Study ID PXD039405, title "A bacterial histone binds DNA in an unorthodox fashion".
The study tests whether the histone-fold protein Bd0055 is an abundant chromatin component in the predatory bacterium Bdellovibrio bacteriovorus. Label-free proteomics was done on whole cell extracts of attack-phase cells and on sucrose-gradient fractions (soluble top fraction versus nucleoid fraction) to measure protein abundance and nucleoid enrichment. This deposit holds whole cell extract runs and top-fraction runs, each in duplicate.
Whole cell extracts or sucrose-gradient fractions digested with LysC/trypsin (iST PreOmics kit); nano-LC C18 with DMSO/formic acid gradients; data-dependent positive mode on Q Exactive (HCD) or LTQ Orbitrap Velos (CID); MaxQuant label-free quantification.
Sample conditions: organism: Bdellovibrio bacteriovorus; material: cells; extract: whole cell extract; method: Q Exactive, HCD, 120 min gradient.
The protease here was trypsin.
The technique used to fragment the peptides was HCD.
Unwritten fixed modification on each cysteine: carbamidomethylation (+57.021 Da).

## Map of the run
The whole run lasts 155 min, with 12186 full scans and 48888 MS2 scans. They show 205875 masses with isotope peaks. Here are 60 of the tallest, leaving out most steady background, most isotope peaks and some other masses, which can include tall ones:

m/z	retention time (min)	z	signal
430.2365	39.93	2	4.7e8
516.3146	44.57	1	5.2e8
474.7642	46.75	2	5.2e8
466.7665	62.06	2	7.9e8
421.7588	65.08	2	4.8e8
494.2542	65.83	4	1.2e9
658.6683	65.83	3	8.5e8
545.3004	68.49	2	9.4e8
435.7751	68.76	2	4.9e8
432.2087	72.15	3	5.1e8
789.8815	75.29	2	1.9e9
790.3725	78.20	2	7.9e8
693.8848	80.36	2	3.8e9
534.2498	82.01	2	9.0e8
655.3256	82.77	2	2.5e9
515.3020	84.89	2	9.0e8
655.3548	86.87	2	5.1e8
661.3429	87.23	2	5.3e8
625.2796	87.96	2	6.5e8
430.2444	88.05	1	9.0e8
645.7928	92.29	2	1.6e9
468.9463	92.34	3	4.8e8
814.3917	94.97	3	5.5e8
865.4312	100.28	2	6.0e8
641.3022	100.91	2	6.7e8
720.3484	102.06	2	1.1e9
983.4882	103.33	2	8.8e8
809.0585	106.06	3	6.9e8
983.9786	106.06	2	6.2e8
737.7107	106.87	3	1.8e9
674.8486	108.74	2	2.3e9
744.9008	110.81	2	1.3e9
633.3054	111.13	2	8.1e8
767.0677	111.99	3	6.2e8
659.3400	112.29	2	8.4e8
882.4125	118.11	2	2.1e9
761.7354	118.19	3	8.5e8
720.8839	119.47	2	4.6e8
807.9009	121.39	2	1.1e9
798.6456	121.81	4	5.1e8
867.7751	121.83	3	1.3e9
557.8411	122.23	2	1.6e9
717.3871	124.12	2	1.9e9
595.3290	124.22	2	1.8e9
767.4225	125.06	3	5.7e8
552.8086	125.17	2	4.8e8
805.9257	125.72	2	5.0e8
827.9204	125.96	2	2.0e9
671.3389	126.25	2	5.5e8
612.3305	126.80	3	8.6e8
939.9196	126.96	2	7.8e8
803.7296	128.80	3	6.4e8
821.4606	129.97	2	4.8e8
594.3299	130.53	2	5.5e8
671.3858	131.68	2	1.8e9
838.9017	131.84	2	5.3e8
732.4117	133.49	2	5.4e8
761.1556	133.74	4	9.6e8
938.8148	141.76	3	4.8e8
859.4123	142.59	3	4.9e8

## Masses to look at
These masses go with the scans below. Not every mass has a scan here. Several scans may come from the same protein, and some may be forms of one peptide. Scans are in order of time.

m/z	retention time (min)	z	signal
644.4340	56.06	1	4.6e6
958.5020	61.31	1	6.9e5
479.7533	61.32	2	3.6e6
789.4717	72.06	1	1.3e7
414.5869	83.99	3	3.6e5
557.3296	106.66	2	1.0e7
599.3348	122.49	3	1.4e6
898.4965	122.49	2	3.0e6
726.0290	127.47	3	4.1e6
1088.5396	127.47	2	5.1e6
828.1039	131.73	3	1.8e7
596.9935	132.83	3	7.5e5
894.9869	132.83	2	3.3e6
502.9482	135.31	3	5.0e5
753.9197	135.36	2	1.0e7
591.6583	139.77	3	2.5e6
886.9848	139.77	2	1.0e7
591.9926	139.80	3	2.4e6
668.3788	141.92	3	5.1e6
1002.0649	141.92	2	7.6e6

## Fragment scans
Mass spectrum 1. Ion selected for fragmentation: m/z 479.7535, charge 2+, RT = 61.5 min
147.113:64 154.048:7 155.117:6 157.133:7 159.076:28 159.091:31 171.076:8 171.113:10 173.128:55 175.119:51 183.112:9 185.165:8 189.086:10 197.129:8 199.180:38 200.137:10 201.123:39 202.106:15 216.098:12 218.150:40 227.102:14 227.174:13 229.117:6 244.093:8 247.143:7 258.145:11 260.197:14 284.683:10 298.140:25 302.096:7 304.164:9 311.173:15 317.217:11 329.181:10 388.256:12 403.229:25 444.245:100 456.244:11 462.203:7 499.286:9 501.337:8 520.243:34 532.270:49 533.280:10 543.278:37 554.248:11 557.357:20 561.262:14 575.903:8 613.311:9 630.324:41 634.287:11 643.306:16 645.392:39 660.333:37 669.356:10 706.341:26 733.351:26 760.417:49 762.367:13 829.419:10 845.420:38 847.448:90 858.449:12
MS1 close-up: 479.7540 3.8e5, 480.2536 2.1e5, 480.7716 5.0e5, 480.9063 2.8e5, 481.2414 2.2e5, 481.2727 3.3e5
Match: LSQWPEAK (99%)
Assigned peaks:
- 147.113: y1
- 159.091: imm. W
- 173.128: a2
- 183.112: b2-H2O
- 200.137: y2-H2O
- 201.123: b2
- 218.150: y2
- 298.140: PEA internal
- 311.173: b3-H2O
- 329.181: b3
- 444.245: y4
- 630.324: y5
- 845.420: y7

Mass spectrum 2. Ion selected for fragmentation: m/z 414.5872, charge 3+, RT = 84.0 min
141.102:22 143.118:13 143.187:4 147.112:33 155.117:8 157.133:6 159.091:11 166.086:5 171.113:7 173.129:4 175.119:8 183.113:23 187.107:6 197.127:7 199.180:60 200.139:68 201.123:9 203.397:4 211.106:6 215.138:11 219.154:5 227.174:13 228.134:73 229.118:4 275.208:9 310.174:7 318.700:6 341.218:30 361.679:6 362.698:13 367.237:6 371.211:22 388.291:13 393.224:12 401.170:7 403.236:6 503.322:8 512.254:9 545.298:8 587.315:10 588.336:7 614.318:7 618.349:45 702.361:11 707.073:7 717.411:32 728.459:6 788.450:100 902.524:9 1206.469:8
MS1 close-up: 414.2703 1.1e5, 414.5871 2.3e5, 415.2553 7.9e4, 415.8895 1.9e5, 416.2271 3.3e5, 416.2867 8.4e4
Match: ILNIAVDDLKK (99%)
Assigned peaks:
- 143.118: AV-CO internal
- 147.112: y1
- 171.113: AV internal
- 199.180: a2
- 200.139: LN-CO internal
- 201.123: DL-CO internal
- 227.174: b2
- 228.134: LN internal
- 229.118: DL internal
- 275.208: y2
- 341.218: b3
- 388.291: y3
- 503.322: y4
- 618.349: y5
- 717.411: y6
- 788.450: y7

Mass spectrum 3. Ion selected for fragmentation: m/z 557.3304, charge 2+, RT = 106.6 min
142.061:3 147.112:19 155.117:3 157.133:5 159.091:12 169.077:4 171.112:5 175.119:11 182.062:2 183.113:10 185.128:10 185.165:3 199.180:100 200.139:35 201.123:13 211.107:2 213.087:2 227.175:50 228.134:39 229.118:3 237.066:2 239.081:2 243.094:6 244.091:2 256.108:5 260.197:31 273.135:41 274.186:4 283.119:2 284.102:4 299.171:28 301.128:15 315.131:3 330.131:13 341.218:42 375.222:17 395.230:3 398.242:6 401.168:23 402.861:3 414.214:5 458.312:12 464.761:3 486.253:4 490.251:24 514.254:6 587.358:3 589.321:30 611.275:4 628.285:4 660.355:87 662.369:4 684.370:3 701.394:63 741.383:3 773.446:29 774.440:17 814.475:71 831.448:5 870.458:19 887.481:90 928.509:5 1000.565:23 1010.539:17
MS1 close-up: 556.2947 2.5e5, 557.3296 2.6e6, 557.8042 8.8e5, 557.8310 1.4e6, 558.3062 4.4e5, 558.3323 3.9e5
Against scan 2, the neutral mass is about 128.09 Da lighter. Shared peaks include scan 2's b2, b3 and y1. Moved by the same mass: scan 2's y3 to 260.197 (y2 here), y4 to 375.222 (y3 here), y5 to 490.251 (y4 here), y6 to 589.321 (y5 here), y7 to 660.355 (y6 here).
Match: ILNIAVDDLK (99%)
Assigned peaks:
- 147.112: y1
- 157.133: IA-CO internal
- 171.112: AV internal
- 185.128: IA internal
- 199.180: a2
- 200.139: LN-CO internal
- 201.123: DL-CO internal
- 227.175: b2
- 228.134: LN internal
- 229.118: DL internal
- 260.197: y2
- 299.171: NIA internal
- 330.131: VDD internal
- 341.218: b3
- 375.222: y3
- 398.242: NIAV internal
- 401.168: AVDD internal
- 490.251: y4
- 589.321: y5
- 660.355: y6
- 773.446: y7
- 870.458: y8-NH3
- 887.481: y8
- 1000.565: y9

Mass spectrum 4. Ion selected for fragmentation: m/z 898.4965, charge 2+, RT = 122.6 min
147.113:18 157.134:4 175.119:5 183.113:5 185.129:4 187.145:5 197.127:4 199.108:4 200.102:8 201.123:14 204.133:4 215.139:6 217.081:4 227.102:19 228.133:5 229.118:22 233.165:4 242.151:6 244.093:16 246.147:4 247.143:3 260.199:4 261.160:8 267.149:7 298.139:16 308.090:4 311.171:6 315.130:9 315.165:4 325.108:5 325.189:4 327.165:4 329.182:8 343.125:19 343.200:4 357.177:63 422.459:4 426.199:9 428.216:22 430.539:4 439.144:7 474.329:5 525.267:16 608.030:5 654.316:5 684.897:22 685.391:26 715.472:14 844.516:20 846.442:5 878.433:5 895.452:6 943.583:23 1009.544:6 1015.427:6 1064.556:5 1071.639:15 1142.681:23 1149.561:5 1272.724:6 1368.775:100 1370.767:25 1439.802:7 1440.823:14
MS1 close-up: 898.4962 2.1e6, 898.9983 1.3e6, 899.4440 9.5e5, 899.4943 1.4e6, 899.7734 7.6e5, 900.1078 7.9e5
Match: LDQAPEAQVELQTLIK (99%)
Assigned peaks:
- 147.113: y1
- 187.145: TL-CO internal
- 197.127: TL-H2O internal
- 199.108: PE-CO internal
- 200.102: QA internal
- 201.123: a2
- 215.139: TL internal
- 227.102: PE internal
- 228.133: QV internal
- 229.118: b2
- 242.151: LQ internal
- 244.093: DQ internal
- 260.199: y2
- 298.139: APE internal
- 315.130: DQA internal
- 325.189: LQT-H2O internal
- 329.182: a3
- 343.200: LQT internal
- 357.177: b3
- 426.199: QAPE internal
- 428.216: b4
- 474.329: y4
- 525.267: b5
- 654.316: b6
- 684.897: y12^2+
- 715.472: y6
- 844.516: y7
- 943.583: y8
- 1071.639: y9
- 1142.681: y10
- 1368.775: y12
- 1439.802: y13

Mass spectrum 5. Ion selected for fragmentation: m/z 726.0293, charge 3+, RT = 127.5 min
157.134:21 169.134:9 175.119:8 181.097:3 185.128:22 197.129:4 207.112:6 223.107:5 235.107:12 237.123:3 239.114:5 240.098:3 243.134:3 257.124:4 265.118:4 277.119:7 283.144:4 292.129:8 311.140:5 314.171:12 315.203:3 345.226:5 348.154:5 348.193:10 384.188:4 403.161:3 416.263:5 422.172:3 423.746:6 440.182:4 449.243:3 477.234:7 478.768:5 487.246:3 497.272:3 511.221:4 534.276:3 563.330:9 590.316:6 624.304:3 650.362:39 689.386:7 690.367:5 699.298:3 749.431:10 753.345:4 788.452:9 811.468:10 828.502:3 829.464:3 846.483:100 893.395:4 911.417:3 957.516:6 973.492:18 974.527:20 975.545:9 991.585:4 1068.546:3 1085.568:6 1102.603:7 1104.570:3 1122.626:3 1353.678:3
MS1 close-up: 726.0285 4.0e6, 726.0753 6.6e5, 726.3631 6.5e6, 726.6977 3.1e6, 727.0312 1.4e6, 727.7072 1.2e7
Match: ALEYFEASYQQPVSFAGLR (99%)
Assigned peaks:
- 157.134: a2
- 169.134: PV-CO internal
- 175.119: y1
- 185.128: b2
- 197.129: PV internal
- 207.112: SF-CO internal
- 235.107: SF internal
- 243.134: LE internal
- 257.124: QQ internal
- 277.119: FE internal
- 283.144: YF-CO internal
- 292.129: YQ internal
- 311.140: YF internal
- 314.171: b3
- 345.226: y3
- 348.154: FEA internal
- 416.263: y4
- 422.172: EYF-H2O internal
- 423.746: y8^2+
- 440.182: EYF internal
- 477.234: b4
- 478.768: y9-H2O^2+
- 511.221: YFEA internal
- 563.330: y5
- 624.304: b5
- 650.362: y6
- 749.431: y7
- 753.345: b6
- 829.464: y8-NH3
- 846.483: y8
- 911.417: b8
- 957.516: y9-NH3
- 1085.568: y10-NH3
- 1102.603: y10

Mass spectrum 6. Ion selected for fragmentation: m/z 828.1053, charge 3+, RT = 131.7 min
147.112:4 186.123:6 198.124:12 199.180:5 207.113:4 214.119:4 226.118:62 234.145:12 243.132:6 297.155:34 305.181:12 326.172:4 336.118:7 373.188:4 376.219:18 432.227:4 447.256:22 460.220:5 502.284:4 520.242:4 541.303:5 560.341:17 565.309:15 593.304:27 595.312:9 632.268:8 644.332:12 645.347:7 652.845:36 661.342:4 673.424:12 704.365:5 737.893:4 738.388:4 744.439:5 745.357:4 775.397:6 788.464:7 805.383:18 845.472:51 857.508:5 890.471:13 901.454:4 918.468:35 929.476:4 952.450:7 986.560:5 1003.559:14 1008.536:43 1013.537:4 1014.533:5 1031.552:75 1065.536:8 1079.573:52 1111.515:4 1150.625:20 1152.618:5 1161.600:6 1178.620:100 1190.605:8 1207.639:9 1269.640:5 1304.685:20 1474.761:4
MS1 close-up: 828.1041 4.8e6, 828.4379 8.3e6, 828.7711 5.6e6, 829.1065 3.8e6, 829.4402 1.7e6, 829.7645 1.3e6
Match: LLNDHPDLLFPQAYGDIIAAASK (99%)
Assigned peaks:
- 147.112: y1
- 198.124: PQ-CO internal
- 199.180: a2
- 214.119: AAA internal
- 226.118: PQ internal
- 234.145: y2
- 297.155: b5^2+
- 305.181: y3
- 326.172: PDL internal
- 336.118: YGD internal
- 373.188: FPQ internal
- 376.219: y4
- 447.256: y5
- 460.220: PQAY internal
- 560.341: y6
- 565.309: a5
- 593.304: b5
- 595.312: y12-H2O^2+
- 632.268: PQAYGD internal
- 644.332: y13-NH3^2+
- 652.845: y13^2+
- 673.424: y7
- 737.893: b13^2+
- 738.388: b13^2+ 13C
- 805.383: b7
- 845.472: y9
- 890.471: a8
- 918.468: b8
- 1003.559: a9
- 1008.536: y10
- 1013.537: b9-H2O
- 1014.533: b9-NH3
- 1031.552: b9
- 1079.573: y11
- 1150.625: a10
- 1161.600: b10-NH3
- 1178.620: b10
- 1190.605: y12-NH3
- 1207.639: y12
- 1304.685: y13
- 1474.761: b13

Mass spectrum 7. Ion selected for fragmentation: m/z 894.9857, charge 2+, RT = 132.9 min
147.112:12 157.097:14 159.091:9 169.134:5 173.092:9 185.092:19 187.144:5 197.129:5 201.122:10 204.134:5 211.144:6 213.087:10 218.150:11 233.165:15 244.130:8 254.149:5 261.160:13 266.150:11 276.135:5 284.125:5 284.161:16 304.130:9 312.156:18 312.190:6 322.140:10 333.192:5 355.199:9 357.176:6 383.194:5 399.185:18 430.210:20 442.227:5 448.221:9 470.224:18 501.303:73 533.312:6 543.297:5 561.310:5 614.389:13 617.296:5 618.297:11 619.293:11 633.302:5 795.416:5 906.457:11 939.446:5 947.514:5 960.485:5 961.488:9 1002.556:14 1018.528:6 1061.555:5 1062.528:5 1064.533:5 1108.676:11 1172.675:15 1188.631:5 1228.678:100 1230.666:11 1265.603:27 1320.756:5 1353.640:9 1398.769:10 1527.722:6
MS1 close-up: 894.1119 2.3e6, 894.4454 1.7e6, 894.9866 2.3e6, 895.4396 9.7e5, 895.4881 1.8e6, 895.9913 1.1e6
Match: SPVDAFGLM(ox)QLLPSVAK (99%)
Assigned peaks:
- 147.112: y1
- 157.097: a2
- 185.092: b2
- 201.122: y2-NH3
- 218.150: y2
- 266.150: b3-H2O
- 276.135: AFG internal
- 284.161: b3
- 312.156: PVD internal
- 355.199: PSVA internal
- 383.194: PVDA internal
- 399.185: b4
- 442.227: a5
- 470.224: b5
- 501.303: y5
- 614.389: y6
- 617.296: b6
- 1002.556: y9
- 1108.676: y11-CH4SO
- 1172.675: y11

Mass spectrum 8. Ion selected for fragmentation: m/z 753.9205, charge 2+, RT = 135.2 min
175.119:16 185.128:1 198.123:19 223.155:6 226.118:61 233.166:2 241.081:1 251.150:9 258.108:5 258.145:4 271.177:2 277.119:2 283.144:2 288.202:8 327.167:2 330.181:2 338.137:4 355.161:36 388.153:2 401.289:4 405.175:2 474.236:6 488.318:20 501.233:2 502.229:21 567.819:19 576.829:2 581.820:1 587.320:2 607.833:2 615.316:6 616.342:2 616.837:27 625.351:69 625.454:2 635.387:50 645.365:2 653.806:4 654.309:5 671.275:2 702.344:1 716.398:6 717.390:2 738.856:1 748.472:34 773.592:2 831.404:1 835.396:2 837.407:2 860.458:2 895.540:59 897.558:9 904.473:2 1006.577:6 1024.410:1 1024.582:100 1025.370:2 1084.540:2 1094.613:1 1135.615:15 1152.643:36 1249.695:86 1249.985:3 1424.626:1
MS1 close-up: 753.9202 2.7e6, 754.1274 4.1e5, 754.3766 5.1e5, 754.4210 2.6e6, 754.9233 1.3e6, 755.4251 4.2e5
Match: SGIPQEFIFSIIR (99%)
Assigned peaks:
- 175.119: y1
- 198.123: PQ-CO internal
- 226.118: PQ internal
- 258.108: QE internal
- 258.145: b3
- 271.177: y2-NH3
- 277.119: EF internal
- 288.202: y2
- 355.161: PQE internal
- 401.289: y3
- 405.175: QEF internal
- 488.318: y4
- 502.229: PQEF internal
- 567.819: y9-H2O^2+
- 576.829: y9^2+
- 615.316: PQEFI internal
- 616.342: y10-H2O^2+
- 616.837: y10-NH3^2+
- 625.351: y10^2+
- 635.387: y5
- 748.472: y6
- 895.540: y7
- 1006.577: y8-H2O
- 1024.582: y8
- 1135.615: y9-NH3
- 1152.643: y9
- 1249.695: y10

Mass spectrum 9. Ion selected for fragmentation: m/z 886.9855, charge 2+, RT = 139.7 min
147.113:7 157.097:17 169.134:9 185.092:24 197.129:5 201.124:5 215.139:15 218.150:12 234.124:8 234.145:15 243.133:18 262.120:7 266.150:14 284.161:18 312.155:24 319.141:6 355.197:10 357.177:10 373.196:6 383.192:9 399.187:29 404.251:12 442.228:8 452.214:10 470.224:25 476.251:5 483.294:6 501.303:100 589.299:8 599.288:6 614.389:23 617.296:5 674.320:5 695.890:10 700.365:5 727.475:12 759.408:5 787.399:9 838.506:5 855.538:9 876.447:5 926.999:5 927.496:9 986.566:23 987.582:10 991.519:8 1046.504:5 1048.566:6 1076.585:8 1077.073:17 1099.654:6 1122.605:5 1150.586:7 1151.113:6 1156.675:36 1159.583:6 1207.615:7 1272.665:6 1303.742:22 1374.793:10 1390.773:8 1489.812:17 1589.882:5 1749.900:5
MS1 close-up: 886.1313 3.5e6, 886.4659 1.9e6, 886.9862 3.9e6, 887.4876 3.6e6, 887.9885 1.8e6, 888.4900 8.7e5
Against scan 7, this peptide measures about 16.00 Da lighter. The peaks in common include scan 7's b3, b4, b5, b6, y1, y2, y5 and y6. Shifted by that mass: that scan's y9 to 986.566, y11 to 1156.675.
Match: SPVDAFGLMQLLPSVAK (99%)
Assigned peaks:
- 147.113: y1
- 157.097: a2
- 169.134: PV-CO internal
- 185.092: b2
- 197.129: PV internal
- 201.124: y2-NH3
- 218.150: y2
- 266.150: b3-H2O
- 284.161: b3
- 312.155: PVD internal
- 355.197: PSVA internal
- 383.192: PVDA internal
- 399.187: b4
- 404.251: y4
- 442.228: a5
- 452.214: b5-H2O
- 470.224: b5
- 483.294: y5-H2O
- 501.303: y5
- 589.299: a6
- 599.288: b6-H2O
- 614.389: y6
- 617.296: b6
- 674.320: b7
- 727.475: y7
- 759.408: a8
- 787.399: b8
- 838.506: y8-NH3
- 855.538: y8
- 986.566: y9
- 1046.504: b10
- 1099.654: y10
- 1156.675: y11
- 1159.583: b11
- 1272.665: b12
- 1303.742: y12
- 1374.793: y13
- 1489.812: y14

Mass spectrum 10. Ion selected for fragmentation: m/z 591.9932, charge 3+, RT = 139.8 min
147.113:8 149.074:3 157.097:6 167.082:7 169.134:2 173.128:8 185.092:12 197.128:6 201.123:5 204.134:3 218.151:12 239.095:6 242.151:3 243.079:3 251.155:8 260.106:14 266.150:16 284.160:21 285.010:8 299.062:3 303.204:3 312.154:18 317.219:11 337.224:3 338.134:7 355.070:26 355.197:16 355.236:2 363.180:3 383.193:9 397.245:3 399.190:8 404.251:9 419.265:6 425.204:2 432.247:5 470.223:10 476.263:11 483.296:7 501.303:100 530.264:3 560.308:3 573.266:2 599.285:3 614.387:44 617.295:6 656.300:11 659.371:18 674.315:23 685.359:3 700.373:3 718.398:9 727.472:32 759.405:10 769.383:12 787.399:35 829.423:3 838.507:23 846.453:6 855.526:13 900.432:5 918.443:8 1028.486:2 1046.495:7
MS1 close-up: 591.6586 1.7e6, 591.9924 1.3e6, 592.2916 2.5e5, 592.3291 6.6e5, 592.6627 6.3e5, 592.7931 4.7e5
Match: SPVDAFGLMQLLPSVAK via the M+1 peak (98%)
Assigned peaks:
- 147.113: y1
- 157.097: a2
- 167.082: b2-H2O
- 169.134: PV-CO internal
- 185.092: b2
- 197.128: PV internal
- 201.123: y2-NH3
- 218.151: y2
- 242.151: y5-H2O^2+
- 251.155: y5^2+
- 260.106: MQ internal
- 266.150: b3-H2O
- 284.160: b3
- 312.154: PVD internal
- 317.219: y3
- 355.197: PSVA internal
- 355.236: y7-H2O^2+
- 383.193: PVDA internal
- 397.245: LPSV internal
- 399.190: b4
- 404.251: y4
- 419.265: y8-H2O^2+
- 470.223: b5
- 483.296: y5-H2O
- 501.303: y5
- 530.264: PVDAF internal
- 599.285: b6-H2O
- 614.387: y6
- 617.295: b6
- 656.300: b7-H2O
- 674.315: b7
- 727.472: y7
- 759.405: a8
- 769.383: b8-H2O
- 787.399: b8
- 838.507: y8-NH3
- 855.526: y8
- 900.432: b9-H2O
- 918.443: b9
- 1028.486: b10-H2O
- 1046.495: b10

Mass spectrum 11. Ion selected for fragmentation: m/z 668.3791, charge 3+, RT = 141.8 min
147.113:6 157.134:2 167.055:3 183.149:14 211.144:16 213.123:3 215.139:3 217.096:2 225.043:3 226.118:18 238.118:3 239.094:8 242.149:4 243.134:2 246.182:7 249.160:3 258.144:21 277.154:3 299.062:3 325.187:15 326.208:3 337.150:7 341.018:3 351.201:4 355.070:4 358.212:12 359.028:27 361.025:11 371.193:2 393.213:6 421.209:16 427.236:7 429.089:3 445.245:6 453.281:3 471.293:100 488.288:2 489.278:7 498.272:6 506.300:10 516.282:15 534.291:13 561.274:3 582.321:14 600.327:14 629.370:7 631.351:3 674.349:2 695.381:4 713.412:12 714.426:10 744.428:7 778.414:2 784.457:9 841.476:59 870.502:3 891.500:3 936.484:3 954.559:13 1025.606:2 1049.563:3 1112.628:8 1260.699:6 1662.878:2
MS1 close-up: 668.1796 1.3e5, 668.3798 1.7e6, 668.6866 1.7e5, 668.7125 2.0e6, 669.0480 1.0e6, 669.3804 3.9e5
Match: SGLYLPLFSAIGALEPQVK (99%)
Assigned peaks:
- 147.113: y1
- 183.149: LP-CO internal
- 211.144: LP internal
- 215.139: LE-CO internal
- 226.118: PQ internal
- 242.149: AIG internal
- 243.134: LE internal
- 246.182: y2
- 249.160: LY-CO internal
- 258.144: b3
- 277.154: LY internal
- 325.187: PQV internal
- 358.212: PLF internal
- 371.193: GALE internal
- 393.213: a4
- 421.209: b4
- 445.245: PLFS internal
- 453.281: y4-H2O
- 471.293: y4
- 506.300: a5
- 516.282: b5-H2O
- 534.291: b5
- 582.321: y5-H2O
- 600.327: y5
- 631.351: b6
- 713.412: y6
- 744.428: b7
- 784.457: y7
- 841.476: y8
- 891.500: b8
- 954.559: y9
- 1025.606: y10
- 1049.563: b10
- 1112.628: y11

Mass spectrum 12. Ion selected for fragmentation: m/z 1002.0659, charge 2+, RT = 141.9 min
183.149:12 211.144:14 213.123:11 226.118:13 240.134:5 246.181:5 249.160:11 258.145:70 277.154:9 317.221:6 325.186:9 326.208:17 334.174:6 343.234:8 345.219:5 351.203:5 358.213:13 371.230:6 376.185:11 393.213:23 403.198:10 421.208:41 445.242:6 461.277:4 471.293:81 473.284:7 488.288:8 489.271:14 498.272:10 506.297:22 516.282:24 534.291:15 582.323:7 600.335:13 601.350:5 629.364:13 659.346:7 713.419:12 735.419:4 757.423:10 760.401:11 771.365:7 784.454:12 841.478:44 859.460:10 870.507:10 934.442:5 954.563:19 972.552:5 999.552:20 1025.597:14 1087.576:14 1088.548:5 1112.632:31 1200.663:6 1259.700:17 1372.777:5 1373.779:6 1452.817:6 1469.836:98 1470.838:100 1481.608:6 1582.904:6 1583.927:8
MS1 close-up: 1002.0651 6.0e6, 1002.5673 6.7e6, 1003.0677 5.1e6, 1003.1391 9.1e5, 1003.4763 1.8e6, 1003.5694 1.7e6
The same neutral mass as scan 11, in a different charge state and at about the same time. Shared peaks include that scan's y4, y5, y6, y7, y8, y9, y10 and y11.
Match: SGLYLPLFSAIGALEPQVK (99%)
Assigned peaks:
- 183.149: LP-CO internal
- 211.144: LP internal
- 226.118: PQ internal
- 240.134: b3-H2O
- 246.181: y2
- 249.160: LY-CO internal
- 258.145: b3
- 277.154: LY internal
- 325.186: PQV internal
- 334.174: GLY internal
- 358.213: PLF internal
- 393.213: a4
- 403.198: b4-H2O
- 421.208: b4
- 445.242: PLFS internal
- 471.293: y4
- 506.297: a5
- 516.282: b5-H2O
- 534.291: b5
- 582.323: y5-H2O
- 600.335: y5
- 629.364: PLFSAI internal
- 713.419: y6
- 735.419: y14^2+
- 784.454: y7
- 841.478: y8
- 954.563: y9
- 1025.597: y10
- 1112.632: y11
- 1259.700: y12
- 1372.777: y13
- 1373.779: y13 13C
- 1452.817: y14-NH3
- 1469.836: y14
- 1470.838: y14 13C

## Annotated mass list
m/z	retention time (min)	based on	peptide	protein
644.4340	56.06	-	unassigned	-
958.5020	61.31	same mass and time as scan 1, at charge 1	LSQWPEAK	Soluble lytic murein transglycosylase (Q6MNH0)
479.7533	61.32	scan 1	LSQWPEAK	Soluble lytic murein transglycosylase (Q6MNH0)
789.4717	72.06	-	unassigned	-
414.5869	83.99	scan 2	ILNIAVDDLKK	Soluble lytic murein transglycosylase (Q6MNH0)
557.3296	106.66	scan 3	ILNIAVDDLK	Soluble lytic murein transglycosylase (Q6MNH0)
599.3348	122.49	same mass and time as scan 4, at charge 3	LDQAPEAQVELQTLIK	Soluble lytic murein transglycosylase (Q6MNH0)
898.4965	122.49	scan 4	LDQAPEAQVELQTLIK	Soluble lytic murein transglycosylase (Q6MNH0)
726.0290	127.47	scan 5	ALEYFEASYQQPVSFAGLR	Soluble lytic murein transglycosylase (Q6MNH0)
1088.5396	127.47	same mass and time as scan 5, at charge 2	ALEYFEASYQQPVSFAGLR	Soluble lytic murein transglycosylase (Q6MNH0)
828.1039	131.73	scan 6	LLNDHPDLLFPQAYGDIIAAASK	Soluble lytic murein transglycosylase (Q6MNH0)
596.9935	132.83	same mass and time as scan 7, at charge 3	SPVDAFGLM(ox)QLLPSVAK	Soluble lytic murein transglycosylase (Q6MNH0)
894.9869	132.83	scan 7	SPVDAFGLM(ox)QLLPSVAK	Soluble lytic murein transglycosylase (Q6MNH0)
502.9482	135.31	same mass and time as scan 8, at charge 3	SGIPQEFIFSIIR	Soluble lytic murein transglycosylase (Q6MNH0)
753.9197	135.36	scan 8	SGIPQEFIFSIIR	Soluble lytic murein transglycosylase (Q6MNH0)
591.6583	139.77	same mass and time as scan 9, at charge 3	SPVDAFGLMQLLPSVAK	Soluble lytic murein transglycosylase (Q6MNH0)
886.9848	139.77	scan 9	SPVDAFGLMQLLPSVAK	Soluble lytic murein transglycosylase (Q6MNH0)
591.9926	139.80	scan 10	SPVDAFGLMQLLPSVAK via the M+1 peak	Soluble lytic murein transglycosylase (Q6MNH0)
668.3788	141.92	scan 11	SGLYLPLFSAIGALEPQVK	Soluble lytic murein transglycosylase (Q6MNH0)
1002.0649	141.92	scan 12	SGLYLPLFSAIGALEPQVK	Soluble lytic murein transglycosylase (Q6MNH0)

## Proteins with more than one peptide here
- Scans 1, 2, 3, 4, 5, 6, 7, 8, 9, 10, 11 and 12: 9 peptides of Soluble lytic murein transglycosylase (Bd1285, Q6MNH0). These scans cover residues 373-391, 405-412, 442-457, 520-530, 549-567, 570-592, 594-606 and 617-633 of its 747 residues.